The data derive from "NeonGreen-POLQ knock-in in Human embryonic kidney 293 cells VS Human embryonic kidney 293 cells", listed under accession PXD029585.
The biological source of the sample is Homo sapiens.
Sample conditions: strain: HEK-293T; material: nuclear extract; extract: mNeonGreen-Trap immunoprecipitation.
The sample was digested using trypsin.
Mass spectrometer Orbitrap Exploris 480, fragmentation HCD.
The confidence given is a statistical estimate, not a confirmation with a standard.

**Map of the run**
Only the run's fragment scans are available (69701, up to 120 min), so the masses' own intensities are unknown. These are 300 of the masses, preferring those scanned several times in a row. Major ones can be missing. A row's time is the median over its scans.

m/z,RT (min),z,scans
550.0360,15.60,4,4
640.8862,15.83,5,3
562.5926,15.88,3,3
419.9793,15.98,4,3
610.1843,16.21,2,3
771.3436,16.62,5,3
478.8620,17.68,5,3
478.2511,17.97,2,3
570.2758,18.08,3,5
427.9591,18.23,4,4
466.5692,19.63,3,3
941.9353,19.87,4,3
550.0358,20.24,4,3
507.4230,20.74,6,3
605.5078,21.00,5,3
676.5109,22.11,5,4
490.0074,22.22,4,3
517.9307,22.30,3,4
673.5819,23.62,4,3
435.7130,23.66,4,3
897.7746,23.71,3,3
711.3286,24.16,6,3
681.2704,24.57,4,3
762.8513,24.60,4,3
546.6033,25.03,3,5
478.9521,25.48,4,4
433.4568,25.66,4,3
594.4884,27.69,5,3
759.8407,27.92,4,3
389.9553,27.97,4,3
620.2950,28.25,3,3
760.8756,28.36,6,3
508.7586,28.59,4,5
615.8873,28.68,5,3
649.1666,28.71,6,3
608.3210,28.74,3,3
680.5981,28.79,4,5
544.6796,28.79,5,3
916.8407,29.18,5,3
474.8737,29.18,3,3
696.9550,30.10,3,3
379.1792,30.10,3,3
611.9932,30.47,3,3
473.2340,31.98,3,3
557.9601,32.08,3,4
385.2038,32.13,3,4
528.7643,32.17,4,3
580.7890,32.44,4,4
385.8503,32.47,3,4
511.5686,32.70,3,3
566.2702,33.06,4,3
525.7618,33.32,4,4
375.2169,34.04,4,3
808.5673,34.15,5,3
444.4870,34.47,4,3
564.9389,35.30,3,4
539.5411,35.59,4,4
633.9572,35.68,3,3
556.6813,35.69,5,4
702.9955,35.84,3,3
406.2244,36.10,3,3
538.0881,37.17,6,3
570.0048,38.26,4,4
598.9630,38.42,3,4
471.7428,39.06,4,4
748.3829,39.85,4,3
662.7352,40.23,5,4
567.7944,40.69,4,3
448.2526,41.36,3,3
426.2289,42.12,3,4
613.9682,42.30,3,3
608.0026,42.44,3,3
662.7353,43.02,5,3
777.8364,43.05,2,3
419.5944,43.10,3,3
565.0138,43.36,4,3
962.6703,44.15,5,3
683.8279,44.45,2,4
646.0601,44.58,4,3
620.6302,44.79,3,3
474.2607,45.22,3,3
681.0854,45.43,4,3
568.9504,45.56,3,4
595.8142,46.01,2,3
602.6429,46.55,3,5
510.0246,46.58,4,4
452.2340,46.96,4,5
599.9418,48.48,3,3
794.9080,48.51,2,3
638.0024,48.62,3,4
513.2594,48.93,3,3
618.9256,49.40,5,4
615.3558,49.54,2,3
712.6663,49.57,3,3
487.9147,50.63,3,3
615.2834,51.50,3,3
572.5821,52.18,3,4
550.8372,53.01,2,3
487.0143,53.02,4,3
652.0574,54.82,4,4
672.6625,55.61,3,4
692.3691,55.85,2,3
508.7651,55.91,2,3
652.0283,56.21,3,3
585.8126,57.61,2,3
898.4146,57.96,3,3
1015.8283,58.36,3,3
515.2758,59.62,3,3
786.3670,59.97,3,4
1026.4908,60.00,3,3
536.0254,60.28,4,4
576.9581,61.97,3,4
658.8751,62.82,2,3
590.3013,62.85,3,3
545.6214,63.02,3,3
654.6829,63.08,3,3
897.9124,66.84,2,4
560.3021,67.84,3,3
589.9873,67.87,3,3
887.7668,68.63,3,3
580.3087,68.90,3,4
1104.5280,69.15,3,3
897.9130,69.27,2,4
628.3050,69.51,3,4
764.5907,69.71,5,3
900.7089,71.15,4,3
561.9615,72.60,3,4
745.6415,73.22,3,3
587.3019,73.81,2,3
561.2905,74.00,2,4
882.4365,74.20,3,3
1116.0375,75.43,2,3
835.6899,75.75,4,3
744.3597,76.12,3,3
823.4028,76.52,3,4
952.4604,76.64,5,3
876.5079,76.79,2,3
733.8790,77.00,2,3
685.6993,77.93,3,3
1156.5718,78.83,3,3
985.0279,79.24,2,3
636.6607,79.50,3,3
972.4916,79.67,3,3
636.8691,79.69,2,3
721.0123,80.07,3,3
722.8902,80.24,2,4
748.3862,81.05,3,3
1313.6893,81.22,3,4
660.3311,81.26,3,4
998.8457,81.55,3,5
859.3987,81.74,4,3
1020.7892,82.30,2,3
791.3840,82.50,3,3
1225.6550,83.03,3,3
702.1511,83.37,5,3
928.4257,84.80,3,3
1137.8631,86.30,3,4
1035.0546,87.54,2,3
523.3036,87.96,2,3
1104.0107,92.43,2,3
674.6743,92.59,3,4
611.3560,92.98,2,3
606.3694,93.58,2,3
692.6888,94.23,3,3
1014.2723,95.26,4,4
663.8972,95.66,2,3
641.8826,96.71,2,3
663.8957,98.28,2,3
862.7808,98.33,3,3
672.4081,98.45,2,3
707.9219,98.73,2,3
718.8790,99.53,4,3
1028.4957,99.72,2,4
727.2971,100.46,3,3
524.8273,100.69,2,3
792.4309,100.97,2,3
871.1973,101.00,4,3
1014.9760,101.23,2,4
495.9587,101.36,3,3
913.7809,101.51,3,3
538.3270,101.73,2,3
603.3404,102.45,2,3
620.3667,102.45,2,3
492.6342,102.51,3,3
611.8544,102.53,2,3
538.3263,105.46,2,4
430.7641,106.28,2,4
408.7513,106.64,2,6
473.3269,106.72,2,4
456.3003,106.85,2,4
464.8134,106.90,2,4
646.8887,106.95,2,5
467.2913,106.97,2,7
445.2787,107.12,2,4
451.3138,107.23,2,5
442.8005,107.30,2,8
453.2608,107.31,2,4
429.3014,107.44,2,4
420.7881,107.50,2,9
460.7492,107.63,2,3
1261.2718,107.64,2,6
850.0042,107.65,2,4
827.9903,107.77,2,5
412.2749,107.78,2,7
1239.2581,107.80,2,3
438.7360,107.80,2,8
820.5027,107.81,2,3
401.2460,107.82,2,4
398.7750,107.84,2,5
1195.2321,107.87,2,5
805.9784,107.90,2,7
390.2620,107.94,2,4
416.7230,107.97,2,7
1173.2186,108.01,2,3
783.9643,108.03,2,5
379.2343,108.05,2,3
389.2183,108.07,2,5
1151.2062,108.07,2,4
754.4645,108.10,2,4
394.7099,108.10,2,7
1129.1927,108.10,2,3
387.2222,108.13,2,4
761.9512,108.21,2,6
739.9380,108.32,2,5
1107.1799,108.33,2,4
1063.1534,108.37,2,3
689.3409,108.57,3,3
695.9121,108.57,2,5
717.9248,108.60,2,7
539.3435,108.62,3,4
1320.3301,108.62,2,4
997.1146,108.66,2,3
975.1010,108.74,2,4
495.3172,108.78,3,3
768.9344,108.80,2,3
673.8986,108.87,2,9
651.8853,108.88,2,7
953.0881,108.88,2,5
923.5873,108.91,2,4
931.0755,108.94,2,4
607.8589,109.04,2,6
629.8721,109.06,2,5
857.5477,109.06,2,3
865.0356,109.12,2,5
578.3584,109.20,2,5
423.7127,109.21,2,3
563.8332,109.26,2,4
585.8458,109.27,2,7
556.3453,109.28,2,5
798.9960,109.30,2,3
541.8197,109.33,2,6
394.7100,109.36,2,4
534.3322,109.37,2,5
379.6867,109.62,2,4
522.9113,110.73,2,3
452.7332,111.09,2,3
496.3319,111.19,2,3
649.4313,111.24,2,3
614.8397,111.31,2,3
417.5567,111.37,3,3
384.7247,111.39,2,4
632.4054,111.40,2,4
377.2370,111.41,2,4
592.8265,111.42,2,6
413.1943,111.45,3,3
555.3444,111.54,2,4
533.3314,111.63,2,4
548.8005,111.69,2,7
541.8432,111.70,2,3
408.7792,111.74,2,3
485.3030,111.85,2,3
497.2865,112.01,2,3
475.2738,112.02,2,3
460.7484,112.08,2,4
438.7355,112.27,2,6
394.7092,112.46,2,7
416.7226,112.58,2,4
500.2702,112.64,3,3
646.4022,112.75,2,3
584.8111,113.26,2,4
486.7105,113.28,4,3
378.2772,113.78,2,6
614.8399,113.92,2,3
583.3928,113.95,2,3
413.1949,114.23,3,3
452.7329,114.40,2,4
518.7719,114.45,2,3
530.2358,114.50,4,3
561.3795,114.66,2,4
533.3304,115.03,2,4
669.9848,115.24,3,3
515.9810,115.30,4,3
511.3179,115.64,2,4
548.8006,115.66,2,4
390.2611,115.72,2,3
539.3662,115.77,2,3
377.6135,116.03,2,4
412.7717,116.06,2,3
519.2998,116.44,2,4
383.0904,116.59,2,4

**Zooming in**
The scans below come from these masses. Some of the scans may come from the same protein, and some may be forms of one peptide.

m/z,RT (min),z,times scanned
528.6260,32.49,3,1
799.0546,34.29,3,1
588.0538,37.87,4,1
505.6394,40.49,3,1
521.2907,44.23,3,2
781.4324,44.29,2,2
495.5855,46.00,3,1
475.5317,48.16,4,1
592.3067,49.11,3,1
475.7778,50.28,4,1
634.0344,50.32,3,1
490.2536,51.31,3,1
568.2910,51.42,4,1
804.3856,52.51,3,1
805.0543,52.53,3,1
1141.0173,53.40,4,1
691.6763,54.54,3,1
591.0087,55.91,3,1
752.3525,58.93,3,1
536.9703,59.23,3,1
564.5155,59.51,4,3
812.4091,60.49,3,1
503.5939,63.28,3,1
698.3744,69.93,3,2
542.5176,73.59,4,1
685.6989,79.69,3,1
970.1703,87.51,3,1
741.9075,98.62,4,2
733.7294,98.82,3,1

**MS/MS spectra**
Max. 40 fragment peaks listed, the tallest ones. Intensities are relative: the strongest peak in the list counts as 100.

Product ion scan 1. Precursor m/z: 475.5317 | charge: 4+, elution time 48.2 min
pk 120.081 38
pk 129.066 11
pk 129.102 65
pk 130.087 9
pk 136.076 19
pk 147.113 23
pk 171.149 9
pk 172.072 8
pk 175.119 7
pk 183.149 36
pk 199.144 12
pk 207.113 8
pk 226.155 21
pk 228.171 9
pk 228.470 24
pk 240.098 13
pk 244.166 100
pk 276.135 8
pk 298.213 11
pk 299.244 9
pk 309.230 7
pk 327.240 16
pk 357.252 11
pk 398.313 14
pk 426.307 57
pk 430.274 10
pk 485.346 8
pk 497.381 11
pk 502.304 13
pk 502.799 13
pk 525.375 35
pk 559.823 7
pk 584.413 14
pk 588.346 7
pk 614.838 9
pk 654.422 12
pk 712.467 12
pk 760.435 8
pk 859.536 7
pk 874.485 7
Ion assignments: 244.166 is y2+, 129.102 is y1-H2O+, 426.307 is b4+, 120.081 is imm. F, 525.375 is b5+, 147.113 is y1+, 226.155 is y2-H2O+, 327.240 is b3+, 398.313 is a4+, 584.413 is y5+, 502.304 is y9++, 199.144 is int VV, 654.422 is b6+, 712.467 is y6+, 357.252 is y3+, 497.381 is a5+, 298.213 is int VVV, 430.274 is y7++, 171.149 is int VV-CO, 130.087 is y1-NH3+, 299.244 is a3+, 228.171 is b2+, 614.838 is y11-NH3++, 485.346 is y4+, 172.072 is int NG, 276.135 is int FQ, 859.536 is y7+, 309.230 is b3-H2O+
Matches:
1. KVVVVEQNGSFQVKIPK (near certain)

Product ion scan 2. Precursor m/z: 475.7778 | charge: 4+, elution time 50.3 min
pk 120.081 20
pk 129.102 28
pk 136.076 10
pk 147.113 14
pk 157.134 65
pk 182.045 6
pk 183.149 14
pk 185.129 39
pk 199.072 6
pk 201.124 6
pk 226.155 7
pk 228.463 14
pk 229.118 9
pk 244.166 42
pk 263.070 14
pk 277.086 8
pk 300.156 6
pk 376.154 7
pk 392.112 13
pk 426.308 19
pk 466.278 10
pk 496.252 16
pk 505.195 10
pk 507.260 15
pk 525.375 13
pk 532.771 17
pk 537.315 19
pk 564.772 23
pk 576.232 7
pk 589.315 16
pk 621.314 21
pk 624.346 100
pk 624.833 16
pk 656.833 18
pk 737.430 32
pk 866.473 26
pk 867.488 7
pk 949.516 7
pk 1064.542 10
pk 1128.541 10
Relative to scan 1, the neutral mass is about 0.98 Da heavier. The peaks in common include scan 1's b4+, b5+, y1+ and y2+.
Ion assignments: 244.166 is y2+, 129.102 is y1-H2O+, 120.081 is imm. F, 426.308 is b4+, 147.113 is y1+, 525.375 is b5+, 226.155 is y2-H2O+
Matches:
1. KVVVVEQN[Deamidated]GSFQVKIPK (likely)

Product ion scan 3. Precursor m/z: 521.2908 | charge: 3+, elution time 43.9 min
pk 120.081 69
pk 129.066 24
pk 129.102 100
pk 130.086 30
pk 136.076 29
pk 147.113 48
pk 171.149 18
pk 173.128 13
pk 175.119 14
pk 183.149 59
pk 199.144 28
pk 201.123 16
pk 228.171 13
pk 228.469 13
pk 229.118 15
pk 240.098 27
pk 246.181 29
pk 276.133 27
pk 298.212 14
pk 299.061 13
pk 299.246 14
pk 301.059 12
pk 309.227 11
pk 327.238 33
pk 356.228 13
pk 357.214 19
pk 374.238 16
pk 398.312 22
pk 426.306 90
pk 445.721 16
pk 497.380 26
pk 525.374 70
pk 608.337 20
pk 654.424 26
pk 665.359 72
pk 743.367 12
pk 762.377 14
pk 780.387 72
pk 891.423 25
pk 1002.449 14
Relative to scan 1, the neutral mass is about 337.25 Da lighter. Shared peaks include that scan's b2+, b3+, b4+, b5+ and y1+.
Ion assignments: 129.102 is y1-H2O+, 426.306 is b4+, 665.359 is y6+, 780.387 is y7+, 525.374 is b5+, 120.081 is imm. F, 147.113 is y1+, 327.238 is b3+, 130.086 is y1-NH3+, 246.181 is y2+, 199.144 is int VV, 276.133 is int FQ, 497.380 is a5+, 891.423 is y8-NH3+, 398.312 is a4+, 608.337 is y5+, 357.214 is y3-NH3+, 171.149 is int VV-CO, 374.238 is y3+, 445.721 is y8-H2O++, 201.123 is int VE-CO, 229.118 is int VE, 298.212 is int VVV, 299.246 is a3+, 762.377 is y7-H2O+, 228.171 is b2+, 356.228 is y3-H2O+, 309.227 is b3-H2O+
Matches:
1. KVVVVEQN[Deamidated]GSFQVK (near certain)

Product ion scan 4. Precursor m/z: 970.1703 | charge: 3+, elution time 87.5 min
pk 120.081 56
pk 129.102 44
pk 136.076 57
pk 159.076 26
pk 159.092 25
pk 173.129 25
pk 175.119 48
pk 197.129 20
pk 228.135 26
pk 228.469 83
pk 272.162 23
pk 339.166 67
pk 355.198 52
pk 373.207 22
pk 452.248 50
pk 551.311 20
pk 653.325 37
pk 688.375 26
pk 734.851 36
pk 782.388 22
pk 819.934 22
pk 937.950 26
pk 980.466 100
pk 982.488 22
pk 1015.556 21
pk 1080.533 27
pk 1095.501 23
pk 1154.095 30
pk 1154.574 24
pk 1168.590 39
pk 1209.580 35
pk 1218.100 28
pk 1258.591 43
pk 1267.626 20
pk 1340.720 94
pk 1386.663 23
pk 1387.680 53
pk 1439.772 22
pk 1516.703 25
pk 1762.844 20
Ion assignments: 1340.720 is y12+, 136.076 is imm. Y, 120.081 is imm. F, 175.119 is y1+, 1168.590 is b11+, 653.325 is b12++, 734.851 is b13++, 937.950 is b17-H2O++, 1439.772 is y13+, 1015.556 is y9+
Matches:
1. ILDGHFVSPMAHYVPDIMPIESVIAR isolated at M+1 (toss-up)

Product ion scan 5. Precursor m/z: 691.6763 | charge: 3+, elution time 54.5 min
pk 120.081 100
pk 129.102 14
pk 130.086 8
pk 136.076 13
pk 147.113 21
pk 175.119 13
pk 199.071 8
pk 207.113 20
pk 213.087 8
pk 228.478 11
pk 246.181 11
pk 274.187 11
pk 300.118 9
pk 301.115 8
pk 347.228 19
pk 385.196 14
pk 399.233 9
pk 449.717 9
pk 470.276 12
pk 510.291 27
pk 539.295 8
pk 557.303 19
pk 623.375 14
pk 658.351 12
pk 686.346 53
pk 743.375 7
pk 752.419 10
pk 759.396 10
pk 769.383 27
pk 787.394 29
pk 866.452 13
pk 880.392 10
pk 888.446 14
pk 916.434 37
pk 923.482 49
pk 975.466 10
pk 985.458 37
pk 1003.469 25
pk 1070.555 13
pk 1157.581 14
Ion assignments: 120.081 is imm. F, 686.346 is b6+, 923.482 is y8+, 916.434 is b8+, 985.458 is b9-H2O+, 787.394 is b7+, 510.291 is y4+, 769.383 is b7-H2O+, 1003.469 is b9+, 147.113 is y1+, 347.228 is y3+, 557.303 is b5+, 1157.581 is y10+, 129.102 is y1-H2O+, 623.375 is y5+, 888.446 is a8+, 385.196 is b7-H2O++, 866.452 is y7+, 1070.555 is y9+, 136.076 is imm. Y, 470.276 is b4+, 658.351 is a6+, 246.181 is y2+, 752.419 is y6+, 975.466 is a9+, 759.396 is a7+, 449.717 is b8-H2O++, 399.233 is b3+, 130.086 is y1-NH3+, 539.295 is b5-H2O+, 301.115 is int GNE
Matches:
1. RLEASETESFGNEIYTVK (near certain)

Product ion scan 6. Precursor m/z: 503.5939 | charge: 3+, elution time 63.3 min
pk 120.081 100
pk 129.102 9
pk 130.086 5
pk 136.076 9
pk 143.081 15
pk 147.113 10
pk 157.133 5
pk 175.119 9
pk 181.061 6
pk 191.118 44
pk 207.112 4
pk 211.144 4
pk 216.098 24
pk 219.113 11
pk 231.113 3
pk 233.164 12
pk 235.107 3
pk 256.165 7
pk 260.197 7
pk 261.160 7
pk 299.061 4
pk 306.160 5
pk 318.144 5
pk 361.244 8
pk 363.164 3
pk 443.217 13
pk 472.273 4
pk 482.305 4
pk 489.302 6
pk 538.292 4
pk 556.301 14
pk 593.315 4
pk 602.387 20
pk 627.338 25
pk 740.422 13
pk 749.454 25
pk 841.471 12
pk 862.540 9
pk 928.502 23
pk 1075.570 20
Ion assignments: 120.081 is imm. F, 191.118 is a2+, 627.338 is y5+, 216.098 is int SQ, 928.502 is y8+, 1075.570 is y9+, 556.301 is y4+, 443.217 is y3+, 740.422 is y6+, 841.471 is y7+, 219.113 is b2+, 175.119 is y1+, 306.160 is y2+, 207.112 is int FS-CO, 538.292 is y9++, 363.164 is int FSQ, 235.107 is int FS
Matches:
1. AFSQFSTLALHMR (near certain)
Probably co-isolated: AALFLQTLK [z=2] - 143.081 is b2+, 147.113 is y1+, 256.165 is b3+, 260.197 is y2+, 361.244 is y3+, 489.302 is y4+, 602.387 is y5+, 749.454 is y6+, 862.540 is y7+

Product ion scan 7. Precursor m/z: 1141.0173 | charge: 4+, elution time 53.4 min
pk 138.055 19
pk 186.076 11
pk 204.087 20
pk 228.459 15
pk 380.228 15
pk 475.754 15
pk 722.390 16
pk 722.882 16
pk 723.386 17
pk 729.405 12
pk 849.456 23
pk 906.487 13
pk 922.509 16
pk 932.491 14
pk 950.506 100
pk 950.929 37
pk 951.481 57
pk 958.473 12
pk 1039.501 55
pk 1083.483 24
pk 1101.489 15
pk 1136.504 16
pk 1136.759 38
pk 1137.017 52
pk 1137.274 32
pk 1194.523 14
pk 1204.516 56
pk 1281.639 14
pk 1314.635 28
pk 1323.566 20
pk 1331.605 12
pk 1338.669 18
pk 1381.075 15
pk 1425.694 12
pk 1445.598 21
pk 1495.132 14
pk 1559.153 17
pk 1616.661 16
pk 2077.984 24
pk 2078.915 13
Ion assignments: none made
Matches: unidentified

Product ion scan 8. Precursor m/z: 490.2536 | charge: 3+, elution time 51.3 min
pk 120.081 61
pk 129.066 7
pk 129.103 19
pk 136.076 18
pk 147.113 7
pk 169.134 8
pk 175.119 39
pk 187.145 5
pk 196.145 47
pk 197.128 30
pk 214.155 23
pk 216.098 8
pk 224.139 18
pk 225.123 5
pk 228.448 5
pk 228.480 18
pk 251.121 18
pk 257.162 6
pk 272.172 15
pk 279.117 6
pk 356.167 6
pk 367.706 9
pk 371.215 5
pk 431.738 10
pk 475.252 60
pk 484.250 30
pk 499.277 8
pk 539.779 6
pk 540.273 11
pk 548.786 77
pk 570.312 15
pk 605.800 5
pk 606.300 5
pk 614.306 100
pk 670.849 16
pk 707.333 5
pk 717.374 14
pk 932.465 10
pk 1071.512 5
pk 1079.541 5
Ion assignments: 614.306 is y10++, 548.786 is y9++, 120.081 is imm. F, 475.252 is y8++, 175.119 is y1+, 484.250 is prec-H2O+++, 214.155 is a2+, 251.121 is int MF-CO, 224.139 is b2-H2O+, 670.849 is y11++, 570.312 is y5-NH3+, 717.374 is y6-NH3+, 540.273 is y9-NH3++, 932.465 is y8-NH3+, 431.738 is y7++, 367.706 is y6++, 499.277 is y4-NH3+, 216.098 is int SQ, 356.167 is b3-NH3+, 539.779 is y9-H2O++, 279.117 is int MF, 371.215 is y3-NH3+, 225.123 is b2-NH3+, 1079.541 is y9-NH3+
Matches:
1. QLMFSQFAQGRR (near certain)

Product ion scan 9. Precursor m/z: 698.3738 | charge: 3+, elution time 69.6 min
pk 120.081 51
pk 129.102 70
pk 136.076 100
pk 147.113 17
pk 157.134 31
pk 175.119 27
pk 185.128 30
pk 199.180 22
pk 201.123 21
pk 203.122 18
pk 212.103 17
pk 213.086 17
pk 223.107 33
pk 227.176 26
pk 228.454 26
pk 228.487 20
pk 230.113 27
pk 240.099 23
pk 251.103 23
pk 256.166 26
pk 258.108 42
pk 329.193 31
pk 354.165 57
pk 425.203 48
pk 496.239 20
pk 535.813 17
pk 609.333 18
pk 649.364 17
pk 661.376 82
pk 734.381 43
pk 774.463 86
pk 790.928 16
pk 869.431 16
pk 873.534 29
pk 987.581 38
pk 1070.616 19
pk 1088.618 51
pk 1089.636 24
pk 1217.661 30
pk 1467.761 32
Ion assignments: 136.076 is imm. Y, 774.463 is y7+, 661.376 is y6+, 354.165 is b3-NH3+, 120.081 is imm. F, 1088.618 is y10+, 425.203 is b4-NH3+, 734.381 is y13++, 258.108 is b2+, 987.581 is y9+, 223.107 is int SY-CO, 1467.761 is y13+, 329.193 is y3+, 157.134 is int LA-CO, 1217.661 is y11+, 185.128 is int LA, 873.534 is y8+, 230.113 is a2+, 175.119 is y1+, 256.166 is int LAA, 251.103 is int SY, 240.099 is b2-H2O+, 201.123 is int IS, 496.239 is b5-NH3+, 1070.616 is y10-H2O+, 609.333 is y11++, 535.813 is y10-H2O++, 790.928 is y14++
Matches:
1. QELAAISYETNVLGFKGPR (near certain)

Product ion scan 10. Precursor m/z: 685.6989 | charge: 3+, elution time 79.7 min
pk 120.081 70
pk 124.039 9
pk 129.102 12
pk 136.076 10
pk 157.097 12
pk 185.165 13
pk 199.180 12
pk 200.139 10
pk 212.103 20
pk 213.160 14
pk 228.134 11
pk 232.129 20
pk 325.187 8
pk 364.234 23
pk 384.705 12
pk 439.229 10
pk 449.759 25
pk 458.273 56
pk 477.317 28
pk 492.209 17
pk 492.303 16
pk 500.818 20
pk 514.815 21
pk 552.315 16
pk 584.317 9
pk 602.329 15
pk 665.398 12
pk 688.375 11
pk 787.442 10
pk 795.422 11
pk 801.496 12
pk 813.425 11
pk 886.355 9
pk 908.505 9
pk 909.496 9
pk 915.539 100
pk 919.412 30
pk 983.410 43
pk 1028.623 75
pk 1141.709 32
Ion assignments: 915.539 is y9+, 1028.623 is y10+, 120.081 is imm. F, 458.273 is y9++, 449.759 is y9-NH3++, 514.815 is y10++, 228.134 is int NL, 688.375 is y13-NH3++, 136.076 is imm. Y, 200.139 is int NL-CO
Matches:
1. KFNWSSYNLIILGLAGCR (toss-up)

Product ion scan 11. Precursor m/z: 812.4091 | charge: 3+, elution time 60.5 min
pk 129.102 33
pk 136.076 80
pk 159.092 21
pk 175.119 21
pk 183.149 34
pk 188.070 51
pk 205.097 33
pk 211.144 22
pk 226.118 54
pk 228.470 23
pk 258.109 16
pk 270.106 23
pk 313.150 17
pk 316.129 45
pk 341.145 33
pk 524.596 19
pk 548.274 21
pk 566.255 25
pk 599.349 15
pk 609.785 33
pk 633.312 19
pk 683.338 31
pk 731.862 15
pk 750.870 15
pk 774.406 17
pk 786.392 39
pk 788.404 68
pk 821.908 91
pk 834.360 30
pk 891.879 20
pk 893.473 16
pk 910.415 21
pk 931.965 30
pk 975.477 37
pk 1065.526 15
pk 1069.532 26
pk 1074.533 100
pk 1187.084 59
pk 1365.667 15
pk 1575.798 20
Ion assignments: 788.404 is b15++, 316.129 is y2-H2O+, 205.097 is y1+, 683.338 is b13++, 159.092 is imm. W, 1575.798 is b15+, 893.473 is b17++, 599.349 is b6+, 731.862 is b14++, 1065.526 is b10-NH3+, 1365.667 is b13+
Matches:
1. KAAAEKPEEQGPEPLPISTQEW (very likely)

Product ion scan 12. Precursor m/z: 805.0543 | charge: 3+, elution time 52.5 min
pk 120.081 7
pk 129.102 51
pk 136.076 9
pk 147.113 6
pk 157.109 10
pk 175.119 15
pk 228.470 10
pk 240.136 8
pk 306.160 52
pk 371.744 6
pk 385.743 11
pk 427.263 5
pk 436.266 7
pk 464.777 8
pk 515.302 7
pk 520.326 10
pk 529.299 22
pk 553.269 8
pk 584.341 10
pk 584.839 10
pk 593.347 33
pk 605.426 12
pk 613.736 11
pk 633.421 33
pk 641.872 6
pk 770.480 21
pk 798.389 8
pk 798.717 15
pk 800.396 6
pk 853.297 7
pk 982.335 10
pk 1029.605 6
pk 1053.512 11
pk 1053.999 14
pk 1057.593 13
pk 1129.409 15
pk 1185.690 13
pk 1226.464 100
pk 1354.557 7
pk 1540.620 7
Ion assignments: 306.160 is y2+, 633.421 is b5+, 593.347 is b10++, 529.299 is b9++, 770.480 is b6+, 175.119 is y1+, 1057.593 is b9+, 1185.690 is b10+, 605.426 is a5+, 385.743 is b6++, 584.839 is b10-NH3++, 584.341 is b10-H2O++, 157.109 is y1-H2O+, 464.777 is b8++, 120.081 is imm. F, 436.266 is b7++, 641.872 is b11++, 427.263 is b7-H2O++
Matches:
1. RHILIHTGEKPFECDICDMR (near certain)

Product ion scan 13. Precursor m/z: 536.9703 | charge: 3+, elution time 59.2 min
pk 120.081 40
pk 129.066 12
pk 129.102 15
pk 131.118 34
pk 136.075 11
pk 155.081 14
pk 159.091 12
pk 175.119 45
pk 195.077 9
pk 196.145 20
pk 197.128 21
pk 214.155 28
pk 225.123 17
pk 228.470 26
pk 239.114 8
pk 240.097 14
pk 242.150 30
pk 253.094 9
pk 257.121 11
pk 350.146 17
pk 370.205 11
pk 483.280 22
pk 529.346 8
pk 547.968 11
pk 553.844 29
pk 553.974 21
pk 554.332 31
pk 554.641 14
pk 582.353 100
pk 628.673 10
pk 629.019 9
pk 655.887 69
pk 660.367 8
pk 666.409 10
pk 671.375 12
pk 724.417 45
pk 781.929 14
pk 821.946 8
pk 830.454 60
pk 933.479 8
Ion assignments: 175.119 is y1+, 120.081 is imm. F, 666.409 is y5+, 529.346 is y4+
Matches:
1. SRNPDFLLHIIQR (very likely)

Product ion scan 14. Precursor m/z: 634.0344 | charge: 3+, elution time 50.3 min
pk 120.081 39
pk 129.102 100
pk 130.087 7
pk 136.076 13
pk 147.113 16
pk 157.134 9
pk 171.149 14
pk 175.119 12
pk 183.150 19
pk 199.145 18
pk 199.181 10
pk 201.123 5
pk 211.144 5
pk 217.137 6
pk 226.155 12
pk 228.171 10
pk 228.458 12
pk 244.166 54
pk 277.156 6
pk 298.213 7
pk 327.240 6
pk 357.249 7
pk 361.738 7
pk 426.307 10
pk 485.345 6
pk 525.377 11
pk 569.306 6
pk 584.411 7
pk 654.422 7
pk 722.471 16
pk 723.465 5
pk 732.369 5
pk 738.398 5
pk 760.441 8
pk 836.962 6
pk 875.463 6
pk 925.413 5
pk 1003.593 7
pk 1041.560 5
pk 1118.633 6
Against scan 1, this peptide measures about 0.98 Da heavier. The peaks in common include scan 1's b4+, b5+, b6+, y1+, y2+, y3+, y4+ and y5+.
Ion assignments: 129.102 is y1-H2O+, 244.166 is y2+, 120.081 is imm. F, 199.145 is int VV, 147.113 is y1+, 171.149 is int VV-CO, 226.155 is y2-H2O+, 525.377 is b5+, 426.307 is b4+, 228.171 is b2+, 130.087 is y1-NH3+, 298.213 is int VVV, 1003.593 is y9+, 357.249 is y3+, 584.411 is y5+, 654.422 is b6+, 327.240 is b3+, 485.345 is y4+, 836.962 is y15++, 1118.633 is y10+, 211.144 is b2-NH3+, 1041.560 is b10+
Matches:
1. KVVVVEQN[Deamidated]GSFQVKIPK (near certain)

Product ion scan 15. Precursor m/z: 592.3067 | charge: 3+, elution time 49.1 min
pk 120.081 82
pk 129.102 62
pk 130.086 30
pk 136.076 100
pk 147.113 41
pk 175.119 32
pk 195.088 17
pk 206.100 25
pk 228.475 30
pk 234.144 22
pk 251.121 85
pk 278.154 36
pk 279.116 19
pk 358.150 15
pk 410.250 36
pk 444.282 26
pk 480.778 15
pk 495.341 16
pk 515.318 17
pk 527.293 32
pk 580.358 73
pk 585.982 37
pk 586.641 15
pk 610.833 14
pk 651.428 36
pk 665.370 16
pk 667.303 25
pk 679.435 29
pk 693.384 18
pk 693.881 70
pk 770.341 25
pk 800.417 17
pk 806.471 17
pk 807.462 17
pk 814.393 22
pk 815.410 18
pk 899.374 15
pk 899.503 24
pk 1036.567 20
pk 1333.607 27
Ion assignments: 136.076 is imm. Y, 251.121 is a2+, 120.081 is imm. F, 129.102 is y1-H2O+, 147.113 is y1+, 130.086 is y1-NH3+, 444.282 is y4+, 234.144 is y2+, 279.116 is b2+, 515.318 is y5+, 806.471 is y7+
Matches:
1. MFTSTGSSGLYKAPLSK (very likely)
Probably co-isolated: RPVGIGVYGHPSHLESEFEMK [z=4] - 278.154 is y2+, 410.250 is b4+, 580.358 is b6+, 770.341 is y6+, 899.374 is y7+, 899.503 is b9+, 1036.567 is b10+, 1333.607 is y11+

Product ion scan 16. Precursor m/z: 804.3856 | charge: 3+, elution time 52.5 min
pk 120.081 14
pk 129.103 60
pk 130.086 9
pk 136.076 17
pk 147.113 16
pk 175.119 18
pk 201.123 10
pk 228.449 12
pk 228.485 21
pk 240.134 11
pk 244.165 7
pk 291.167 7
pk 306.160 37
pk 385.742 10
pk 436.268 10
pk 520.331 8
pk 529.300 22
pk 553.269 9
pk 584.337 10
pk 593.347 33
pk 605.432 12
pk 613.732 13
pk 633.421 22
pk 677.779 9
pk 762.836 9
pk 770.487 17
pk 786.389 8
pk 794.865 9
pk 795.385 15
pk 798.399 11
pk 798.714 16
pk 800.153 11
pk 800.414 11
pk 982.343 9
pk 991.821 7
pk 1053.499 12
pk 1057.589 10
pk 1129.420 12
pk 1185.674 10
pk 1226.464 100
Ion assignments: 1226.464 is y10+, 593.347 is b10++, 529.300 is b9++, 633.421 is b5+, 175.119 is y1+, 770.487 is b6+, 798.714 is prec-NH3+++, 120.081 is imm. F, 613.732 is y10++, 1129.420 is y9+, 436.268 is b7++, 584.337 is b10-H2O++, 1057.589 is b9+, 1185.674 is b10+, 385.742 is b6++, 982.343 is y8+, 677.779 is y11++, 520.331 is b4+
Matches:
1. RHILIHTGEKPFECD[Dehydrated]ICDM[Oxidation]R (long shot)
2. RHILIHTGEKPFECDICD[Dehydrated]M[Oxidation]R (long shot)
3. RHILIHTGEKPFE[Dehydrated]CDICDM[Oxidation]R (long shot)
Too few site-determining ions to place the modification firmly.

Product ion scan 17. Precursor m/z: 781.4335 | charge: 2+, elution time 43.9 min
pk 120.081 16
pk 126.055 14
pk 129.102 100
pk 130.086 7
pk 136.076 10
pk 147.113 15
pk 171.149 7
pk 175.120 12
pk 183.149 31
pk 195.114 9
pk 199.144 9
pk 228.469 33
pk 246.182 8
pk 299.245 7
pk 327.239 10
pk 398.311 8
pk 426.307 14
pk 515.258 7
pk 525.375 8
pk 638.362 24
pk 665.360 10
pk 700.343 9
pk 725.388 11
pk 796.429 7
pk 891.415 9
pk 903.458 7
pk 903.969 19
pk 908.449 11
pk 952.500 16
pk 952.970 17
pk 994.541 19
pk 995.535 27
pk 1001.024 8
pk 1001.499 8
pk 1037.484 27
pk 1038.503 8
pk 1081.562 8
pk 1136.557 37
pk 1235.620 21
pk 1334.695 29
Same neutral mass as scan 3, at another charge and at about the same time. The peaks in common include that scan's b3+, b4+, b5+, y1+, y2+ and y6+.
Ion assignments: 129.102 is y1-H2O+, 1136.557 is y10+, 1334.695 is y12+, 1037.484 is y9+, 1235.620 is y11+, 120.081 is imm. F, 147.113 is y1+, 426.307 is b4+, 908.449 is y8+, 665.360 is y6+, 327.239 is b3+, 891.415 is y8-NH3+, 525.375 is b5+, 246.182 is y2+, 398.311 is a4+, 299.245 is a3+, 130.086 is y1-NH3+
Matches:
1. KVVVVEQN[Deamidated]GSFQVK (near certain)

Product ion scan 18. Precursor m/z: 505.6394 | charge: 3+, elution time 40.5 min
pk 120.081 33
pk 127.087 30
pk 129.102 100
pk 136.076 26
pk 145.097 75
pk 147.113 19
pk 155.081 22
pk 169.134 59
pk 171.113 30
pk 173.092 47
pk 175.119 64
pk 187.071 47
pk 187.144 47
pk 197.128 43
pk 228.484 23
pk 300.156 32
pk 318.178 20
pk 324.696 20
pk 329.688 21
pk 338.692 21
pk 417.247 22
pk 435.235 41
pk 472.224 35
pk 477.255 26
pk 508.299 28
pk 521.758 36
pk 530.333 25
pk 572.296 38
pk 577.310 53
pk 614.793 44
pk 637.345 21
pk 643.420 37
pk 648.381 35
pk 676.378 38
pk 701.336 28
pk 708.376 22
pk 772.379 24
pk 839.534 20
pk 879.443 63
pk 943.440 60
Ion assignments: 129.102 is y1-H2O+, 577.310 is b4+, 676.378 is b5+, 643.420 is y6+, 648.381 is a5+, 136.076 is imm. Y, 530.333 is y5+, 417.247 is y4+, 338.692 is b5++, 329.688 is b5-H2O++, 839.534 is y8+, 318.178 is y3+, 147.113 is y1+
Matches:
1. RYEKVPVILVGNK (near certain)

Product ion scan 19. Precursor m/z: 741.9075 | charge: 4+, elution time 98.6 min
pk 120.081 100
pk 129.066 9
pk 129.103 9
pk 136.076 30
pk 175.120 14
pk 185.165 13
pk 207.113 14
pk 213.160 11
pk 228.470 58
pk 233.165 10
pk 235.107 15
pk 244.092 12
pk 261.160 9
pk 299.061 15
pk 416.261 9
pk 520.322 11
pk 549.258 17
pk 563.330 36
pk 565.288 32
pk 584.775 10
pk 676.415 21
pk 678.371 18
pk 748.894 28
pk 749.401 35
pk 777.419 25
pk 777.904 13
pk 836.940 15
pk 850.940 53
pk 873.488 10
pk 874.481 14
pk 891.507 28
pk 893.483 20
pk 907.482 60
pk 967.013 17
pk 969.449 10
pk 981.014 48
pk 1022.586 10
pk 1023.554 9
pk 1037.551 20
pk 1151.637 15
Ion assignments: 120.081 is imm. F, 907.482 is b17++, 850.940 is b16++, 981.014 is b18++, 563.330 is y4+, 749.401 is b14++ isotope, 748.894 is b14++, 891.507 is y7+, 676.415 is y5+, 1037.551 is b19++, 175.120 is y1+, 874.481 is y7-NH3+, 233.165 is int FL-CO, 873.488 is y7-H2O+, 261.160 is int FL, 416.261 is y3+, 129.066 is int AG
Matches:
1. NVAGGVREDRLTLDGFLFLNTLFIQR (very likely)

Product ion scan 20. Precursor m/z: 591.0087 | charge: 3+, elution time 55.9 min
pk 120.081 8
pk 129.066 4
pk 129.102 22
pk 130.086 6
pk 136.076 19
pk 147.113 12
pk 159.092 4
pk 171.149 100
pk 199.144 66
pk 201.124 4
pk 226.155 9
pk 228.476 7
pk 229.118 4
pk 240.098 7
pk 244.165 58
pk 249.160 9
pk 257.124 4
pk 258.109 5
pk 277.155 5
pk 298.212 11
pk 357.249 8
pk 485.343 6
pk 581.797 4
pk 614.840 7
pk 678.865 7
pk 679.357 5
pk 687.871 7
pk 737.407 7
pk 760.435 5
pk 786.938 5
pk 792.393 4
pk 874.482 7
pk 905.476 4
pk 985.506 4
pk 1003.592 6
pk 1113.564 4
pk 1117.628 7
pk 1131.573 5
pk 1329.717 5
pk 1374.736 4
Relative to scan 1, the neutral mass is about 128.09 Da lighter. Recurring here: scan 1's y1+, y2+, y3+ and y4+. Moved by the same mass: scan 1's b3+ to 199.144 (b2+ here), b4+ to 298.212 (b3+ here).
Ion assignments: 171.149 is a2+, 199.144 is b2+, 244.165 is y2+, 129.102 is y1-H2O+, 147.113 is y1+, 298.212 is b3+, 226.155 is y2-H2O+, 357.249 is y3+, 120.081 is imm. F, 687.871 is y12++, 737.407 is y13++, 1117.628 is y10+, 240.098 is int EQ-H2O, 678.865 is y12-H2O++, 614.840 is y11-NH3++, 1003.592 is y9+, 485.343 is y4+, 130.086 is y1-NH3+, 679.357 is y12-NH3++, 786.938 is y14++, 258.109 is int EQ, 201.124 is int VE-CO, 1374.736 is y12+, 229.118 is int VE
Matches:
1. VVVVEQNGSFQVKIPK (near certain)

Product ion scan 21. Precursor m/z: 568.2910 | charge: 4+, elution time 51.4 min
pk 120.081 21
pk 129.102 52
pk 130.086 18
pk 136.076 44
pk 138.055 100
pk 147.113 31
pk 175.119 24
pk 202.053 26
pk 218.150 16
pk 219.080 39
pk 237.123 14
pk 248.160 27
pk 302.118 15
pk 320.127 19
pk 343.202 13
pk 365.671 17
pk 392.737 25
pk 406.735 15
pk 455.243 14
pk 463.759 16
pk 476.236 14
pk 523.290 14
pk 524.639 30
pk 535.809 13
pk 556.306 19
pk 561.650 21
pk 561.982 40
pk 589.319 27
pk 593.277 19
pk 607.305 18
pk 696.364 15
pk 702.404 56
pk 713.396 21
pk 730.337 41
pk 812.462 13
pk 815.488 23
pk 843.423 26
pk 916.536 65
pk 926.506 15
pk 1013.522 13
Ion assignments: 129.102 is y1-H2O+, 730.337 is y6+, 147.113 is y1+, 248.160 is y2+, 843.423 is y7+, 713.396 is b6+, 593.277 is y5+, 607.305 is y11++, 130.086 is y1-NH3+, 365.671 is y6++, 463.759 is b8++, 926.506 is b8+, 696.364 is b6-NH3+, 406.735 is b7++, 455.243 is b8-NH3++, 1013.522 is y9+, 812.462 is b7+
Matches:
1. KERVEAVNMAEGIIHDTETK (near certain)
Probably co-isolated: AM[Oxidation]TILLEEAK [z=2] - 218.150 is y2+, 219.080 is b2+, 320.127 is b3+, 476.236 is y4+, 589.319 is y5+, 702.404 is y6+, 815.488 is y7+, 916.536 is y8+

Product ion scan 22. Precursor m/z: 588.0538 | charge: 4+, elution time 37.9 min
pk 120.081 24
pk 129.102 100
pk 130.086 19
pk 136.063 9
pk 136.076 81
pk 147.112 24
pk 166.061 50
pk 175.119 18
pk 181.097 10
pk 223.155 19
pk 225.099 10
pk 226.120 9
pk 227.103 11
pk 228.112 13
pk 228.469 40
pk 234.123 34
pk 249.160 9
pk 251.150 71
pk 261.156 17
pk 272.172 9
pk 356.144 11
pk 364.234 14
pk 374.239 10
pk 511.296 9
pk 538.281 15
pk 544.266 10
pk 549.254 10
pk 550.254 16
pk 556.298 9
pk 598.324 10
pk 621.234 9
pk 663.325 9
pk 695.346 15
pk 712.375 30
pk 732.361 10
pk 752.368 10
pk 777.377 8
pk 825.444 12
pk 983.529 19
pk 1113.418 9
Ion assignments: 129.102 is y1-H2O+, 136.076 is imm. Y, 251.150 is b2+, 712.375 is y6+, 147.112 is y1+, 130.086 is y1-NH3+, 983.529 is y9+, 223.155 is a2+, 261.156 is y2+, 538.281 is b9++, 695.346 is y6-NH3+, 364.234 is b3+, 356.144 is int PEE, 227.103 is int PE, 225.099 is int SH, 374.239 is y3+, 598.324 is y5+, 511.296 is y4+, 556.298 is y10++
Matches:
1. IHLNKNPEEYQGTLNSHLNK (near certain)

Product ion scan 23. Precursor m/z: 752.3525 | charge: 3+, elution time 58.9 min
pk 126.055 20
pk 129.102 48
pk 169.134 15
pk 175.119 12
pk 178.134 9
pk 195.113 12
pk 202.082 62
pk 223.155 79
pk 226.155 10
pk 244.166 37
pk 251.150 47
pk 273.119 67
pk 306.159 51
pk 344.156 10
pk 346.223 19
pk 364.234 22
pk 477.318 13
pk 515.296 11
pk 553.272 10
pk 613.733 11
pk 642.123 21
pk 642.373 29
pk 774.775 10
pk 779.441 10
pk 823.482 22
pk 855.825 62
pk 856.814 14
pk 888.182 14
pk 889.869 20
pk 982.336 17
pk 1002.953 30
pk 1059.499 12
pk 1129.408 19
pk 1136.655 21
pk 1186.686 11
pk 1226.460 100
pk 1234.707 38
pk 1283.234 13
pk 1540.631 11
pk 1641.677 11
Ion assignments: 1226.460 is y10+, 223.155 is a2+, 251.150 is b2+, 1002.953 is y17++, 364.234 is b3+, 889.869 is y15++, 346.223 is b3-H2O+, 1129.408 is y9+, 982.336 is y8+, 477.318 is b4+, 1059.499 is y18++, 175.119 is y1+, 613.733 is y10++, 1540.631 is y13+, 515.296 is b9++, 1641.677 is y14+, 226.155 is int KP
Matches:
1. HILIHTGEKPFECD[Dehydrated]ICDM[Oxidation]R (long shot)
2. HILIHTGEKPFECDICD[Dehydrated]M[Oxidation]R (long shot)
3. HILIHTGEKPFE[Dehydrated]CDICDM[Oxidation]R (long shot)
Too few site-determining ions to place the modification firmly.

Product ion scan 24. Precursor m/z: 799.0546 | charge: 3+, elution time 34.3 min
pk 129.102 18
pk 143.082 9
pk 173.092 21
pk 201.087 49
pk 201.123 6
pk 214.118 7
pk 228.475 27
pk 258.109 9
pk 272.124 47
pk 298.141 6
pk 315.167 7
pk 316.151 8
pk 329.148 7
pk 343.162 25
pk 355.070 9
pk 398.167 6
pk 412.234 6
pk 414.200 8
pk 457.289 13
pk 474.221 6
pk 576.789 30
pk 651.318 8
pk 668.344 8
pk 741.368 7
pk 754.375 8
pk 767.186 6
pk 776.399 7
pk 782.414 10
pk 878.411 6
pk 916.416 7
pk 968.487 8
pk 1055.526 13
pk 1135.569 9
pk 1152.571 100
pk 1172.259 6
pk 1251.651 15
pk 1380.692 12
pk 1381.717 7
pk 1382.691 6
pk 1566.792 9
Ion assignments: 1152.571 is y10+, 201.087 is b2+, 272.124 is b3+, 576.789 is y10++, 343.162 is b4+, 173.092 is a2+, 129.102 is y1-H2O+, 1251.651 is y11+, 1055.526 is y9+, 1380.692 is y12+, 1566.792 is y14+, 1135.569 is y10-NH3+, 143.082 is int AA, 258.109 is int EQ, 651.318 is y5-NH3+, 968.487 is y8+, 668.344 is y5+, 316.151 is int SVE, 414.200 is b5+, 214.118 is int NV, 315.167 is a4+, 916.416 is b10+, 329.148 is int AEQ, 412.234 is y3+, 298.141 is int SVE-H2O
Matches:
1. AEAAAEQSASVEVPSSNVQQHQK (near certain)

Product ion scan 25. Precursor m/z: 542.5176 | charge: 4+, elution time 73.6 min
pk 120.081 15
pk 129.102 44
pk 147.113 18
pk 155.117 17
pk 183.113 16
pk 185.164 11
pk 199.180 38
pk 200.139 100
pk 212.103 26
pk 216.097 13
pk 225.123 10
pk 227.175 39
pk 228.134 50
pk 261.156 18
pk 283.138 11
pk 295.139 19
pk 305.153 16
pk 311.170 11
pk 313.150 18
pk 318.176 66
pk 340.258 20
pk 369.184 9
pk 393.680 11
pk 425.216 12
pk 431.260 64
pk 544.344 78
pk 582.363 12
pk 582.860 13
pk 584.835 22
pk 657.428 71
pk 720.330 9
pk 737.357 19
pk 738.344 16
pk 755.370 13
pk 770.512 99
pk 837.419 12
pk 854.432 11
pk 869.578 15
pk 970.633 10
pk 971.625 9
Ion assignments: 129.102 is y1-H2O+, 147.113 is y1+, 120.081 is imm. F, 393.680 is b7++
Matches:
1. HADPLHDLSFDNSDLVMLK (toss-up)
Probably co-isolated: NLTNPNTVIILIGNK [z=3] - 228.134 is b2+, 261.156 is y2+, 318.176 is y3+, 431.260 is y4+, 544.344 is y5+, 657.428 is y6+, 755.370 is b7+, 770.512 is y7+, 854.432 is b8+, 869.578 is y8+, 970.633 is y9+

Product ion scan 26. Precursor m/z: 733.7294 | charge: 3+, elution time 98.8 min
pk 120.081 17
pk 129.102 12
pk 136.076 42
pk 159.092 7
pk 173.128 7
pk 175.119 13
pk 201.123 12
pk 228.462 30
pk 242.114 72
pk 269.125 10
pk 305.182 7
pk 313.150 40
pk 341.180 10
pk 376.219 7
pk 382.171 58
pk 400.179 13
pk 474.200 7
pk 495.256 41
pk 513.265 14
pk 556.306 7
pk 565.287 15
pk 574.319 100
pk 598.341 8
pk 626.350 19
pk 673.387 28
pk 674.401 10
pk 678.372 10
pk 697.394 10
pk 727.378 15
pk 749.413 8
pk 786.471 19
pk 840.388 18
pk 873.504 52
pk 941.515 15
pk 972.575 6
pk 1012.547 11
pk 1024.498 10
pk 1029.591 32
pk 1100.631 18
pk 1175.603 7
Ion assignments: 574.319 is y6+, 242.114 is b2+, 382.171 is b4-H2O+, 873.504 is y9+, 495.256 is b5-H2O+, 313.150 is b3+, 1029.591 is y11+, 673.387 is y7+, 626.350 is b6+, 786.471 is y8+, 1100.631 is y12+, 513.265 is b5+, 400.179 is b4+, 201.123 is int SL, 129.102 is y1-H2O+, 341.180 is int PTAA, 697.394 is b7+, 173.128 is int SL-CO, 376.219 is y4+, 305.182 is y3+, 556.306 is y6-H2O+, 972.575 is y10+
Matches:
1. [Acetyl]-AQASLLACEGLAGVSLVPTAASK (near certain)

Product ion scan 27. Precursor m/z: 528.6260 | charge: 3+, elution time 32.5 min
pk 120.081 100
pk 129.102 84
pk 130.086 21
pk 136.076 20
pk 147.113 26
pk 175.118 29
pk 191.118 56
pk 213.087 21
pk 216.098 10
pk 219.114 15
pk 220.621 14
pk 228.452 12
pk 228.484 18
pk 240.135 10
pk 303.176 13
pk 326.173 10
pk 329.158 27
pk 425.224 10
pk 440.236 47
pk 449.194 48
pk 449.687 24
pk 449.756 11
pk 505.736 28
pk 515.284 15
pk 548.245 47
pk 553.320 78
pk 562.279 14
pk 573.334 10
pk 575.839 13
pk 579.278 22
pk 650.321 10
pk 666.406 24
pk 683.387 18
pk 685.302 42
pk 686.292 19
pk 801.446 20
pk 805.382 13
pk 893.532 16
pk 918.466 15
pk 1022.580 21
Ion assignments: 120.081 is imm. F, 553.320 is y4+, 191.118 is a2+, 440.236 is y3+, 175.118 is y1+, 666.406 is y5+, 1022.580 is y8+, 683.387 is y11++, 893.532 is y7+, 918.466 is b8+, 219.114 is b2+, 220.621 is y3++, 575.839 is y9++, 805.382 is b7+, 303.176 is y2+, 216.098 is int SQ
Matches:
1. AFSQKENLIIHQR (near certain)
Probably co-isolated: FREDHPDLIQNAK [z=3] - 147.113 is y1+, 548.245 is b4+, 573.334 is y5+, 685.302 is b5+, 801.446 is y7+

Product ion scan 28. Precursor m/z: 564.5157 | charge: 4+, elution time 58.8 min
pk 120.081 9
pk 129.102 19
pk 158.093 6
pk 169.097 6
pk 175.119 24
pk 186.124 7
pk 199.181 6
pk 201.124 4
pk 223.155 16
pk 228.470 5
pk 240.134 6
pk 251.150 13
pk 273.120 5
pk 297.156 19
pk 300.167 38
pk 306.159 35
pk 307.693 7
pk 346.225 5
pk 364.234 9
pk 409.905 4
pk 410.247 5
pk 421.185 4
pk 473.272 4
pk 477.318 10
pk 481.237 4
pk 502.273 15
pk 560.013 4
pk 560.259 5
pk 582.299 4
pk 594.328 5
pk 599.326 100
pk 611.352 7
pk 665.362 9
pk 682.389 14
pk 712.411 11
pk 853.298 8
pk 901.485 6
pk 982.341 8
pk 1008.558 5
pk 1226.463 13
Ion assignments: 175.119 is y1+, 223.155 is a2+, 1226.463 is y10+, 251.150 is b2+, 477.318 is b4+, 364.234 is b3+, 120.081 is imm. F, 853.298 is y7+, 982.341 is y8+, 307.693 is b5++, 901.485 is b8+, 158.093 is y1-NH3+, 346.225 is b3-H2O+, 560.259 is prec-NH3++++, 560.013 is prec-H2O++++
Matches:
1. HILIHTGEKPFECDICD[Dehydrated]M[Oxidation]R (toss-up)
2. HILIHTGEKPFECD[Dehydrated]ICDM[Oxidation]R (toss-up)
Too few site-determining ions to place the modification firmly.

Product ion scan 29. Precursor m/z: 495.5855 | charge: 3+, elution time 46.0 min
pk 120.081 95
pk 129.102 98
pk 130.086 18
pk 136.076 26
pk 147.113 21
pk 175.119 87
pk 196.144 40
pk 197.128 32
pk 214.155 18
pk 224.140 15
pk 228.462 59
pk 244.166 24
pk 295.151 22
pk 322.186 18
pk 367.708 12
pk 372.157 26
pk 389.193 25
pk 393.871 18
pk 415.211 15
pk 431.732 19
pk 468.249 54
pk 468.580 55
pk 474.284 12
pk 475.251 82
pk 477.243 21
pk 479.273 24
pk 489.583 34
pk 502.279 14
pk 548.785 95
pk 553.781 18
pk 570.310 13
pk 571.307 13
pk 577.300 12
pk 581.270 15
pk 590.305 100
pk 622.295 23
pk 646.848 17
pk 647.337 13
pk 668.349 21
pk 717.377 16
Relative to scan 8, the neutral mass is about 16.00 Da heavier. Recurring here: that scan's y1+, y6++, y7++, y8++ and y9++. Moved by the same mass, divided by the ion's charge: scan 8's y10++ to 622.295.
Ion assignments: 590.305 is y10-CH4SO++, 120.081 is imm. F, 548.785 is y9++, 175.119 is y1+, 475.251 is y8++, 489.583 is prec-H2O+++, 372.157 is b3-NH3+, 389.193 is b3+, 622.295 is y10++, 431.732 is y7++, 214.155 is a2+, 717.377 is y6-NH3+, 224.140 is b2-H2O+, 570.310 is y5-NH3+, 367.708 is y6++
Matches:
1. QLM[Oxidation]FSQFAQGRR (near certain)

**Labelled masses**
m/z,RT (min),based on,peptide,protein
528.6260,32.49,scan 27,AFSQKENLIIHQR,ZNF260
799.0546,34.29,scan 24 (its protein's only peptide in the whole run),AEAAAEQSASVEVPSSNVQQHQK,ZNF773 (rests on one peptide)
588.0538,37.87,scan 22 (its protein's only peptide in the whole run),IHLNKNPEEYQGTLNSHLNK,IBTK (rests on one peptide)
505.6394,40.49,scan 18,RYEKVPVILVGNK,RAP2A
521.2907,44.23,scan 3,KVVVVEQN[Deamidated]GSFQVK,ZNF740
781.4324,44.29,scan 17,KVVVVEQN[Deamidated]GSFQVK,ZNF740
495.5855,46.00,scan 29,QLM[Oxidation]FSQFAQGRR,UBAC2
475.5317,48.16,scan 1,KVVVVEQNGSFQVKIPK,ZNF740
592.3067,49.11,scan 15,MFTSTGSSGLYKAPLSK,UBAC2
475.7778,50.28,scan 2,KVVVVEQN[Deamidated]GSFQVKIPK (uncertain),"ZNF740, if the peptide is right"
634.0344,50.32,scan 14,KVVVVEQN[Deamidated]GSFQVKIPK,ZNF740
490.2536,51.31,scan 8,QLMFSQFAQGRR,UBAC2
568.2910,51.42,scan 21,KERVEAVNMAEGIIHDTETK,HSPA9
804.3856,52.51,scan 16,RHILIHTGEKPFECD[Dehydrated]ICDM[Oxidation]R (only a guess),"ZNF740, if the peptide is right"
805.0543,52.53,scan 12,RHILIHTGEKPFECDICDMR,ZNF740
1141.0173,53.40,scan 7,unlabelled,-
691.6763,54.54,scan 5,RLEASETESFGNEIYTVK,RNMT
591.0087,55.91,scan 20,VVVVEQNGSFQVKIPK,ZNF740
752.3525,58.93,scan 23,HILIHTGEKPFECD[Dehydrated]ICDM[Oxidation]R (site uncertain),ZNF740
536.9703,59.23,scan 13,SRNPDFLLHIIQR,INTS1
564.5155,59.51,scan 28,HILIHTGEKPFECDICD[Dehydrated]M[Oxidation]R (site uncertain),ZNF740
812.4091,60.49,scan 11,KAAAEKPEEQGPEPLPISTQEW,SINHCAF
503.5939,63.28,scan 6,AFSQFSTLALHMR,ZNF260
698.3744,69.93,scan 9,QELAAISYETNVLGFKGPR,TULP3
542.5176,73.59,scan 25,HADPLHDLSFDNSDLVMLK (uncertain),"INTS1, if the peptide is right"
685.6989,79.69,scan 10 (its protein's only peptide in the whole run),KFNWSSYNLIILGLAGCR (uncertain),"TAS2R5, if the peptide is right (rests on one peptide)"
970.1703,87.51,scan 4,ILDGHFVSPMAHYVPDIMPIESVIAR isolated at M+1 (uncertain),"ABHD18, if the peptide is right"
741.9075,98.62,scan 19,NVAGGVREDRLTLDGFLFLNTLFIQR,RHOT2
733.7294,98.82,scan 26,[Acetyl]-AQASLLACEGLAGVSLVPTAASK,ZNF740

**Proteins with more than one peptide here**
- Scans 1, 3, 12, 14, 17, 20, 23, 26 and 28: 6 peptides of Zinc finger protein 740 (ZNF740, Q8NDX6). These scans cover residues 2-24, 83-99 and 118-137 of its 193 residues. Scans 2 and 16 may belong here too.
- Scans 6 and 27: 2 peptides of Zinc finger protein 260 (ZNF260, Q3ZCT1). These scans cover residues 200-212 and 368-380 of its 412 residues.
- Scans 8, 15 and 29: 2 peptides of Ubiquitin-associated domain-containing protein 2 (UBAC2, Q8NBM4). These scans cover residues 1-17 and 253-264 of its 344 residues.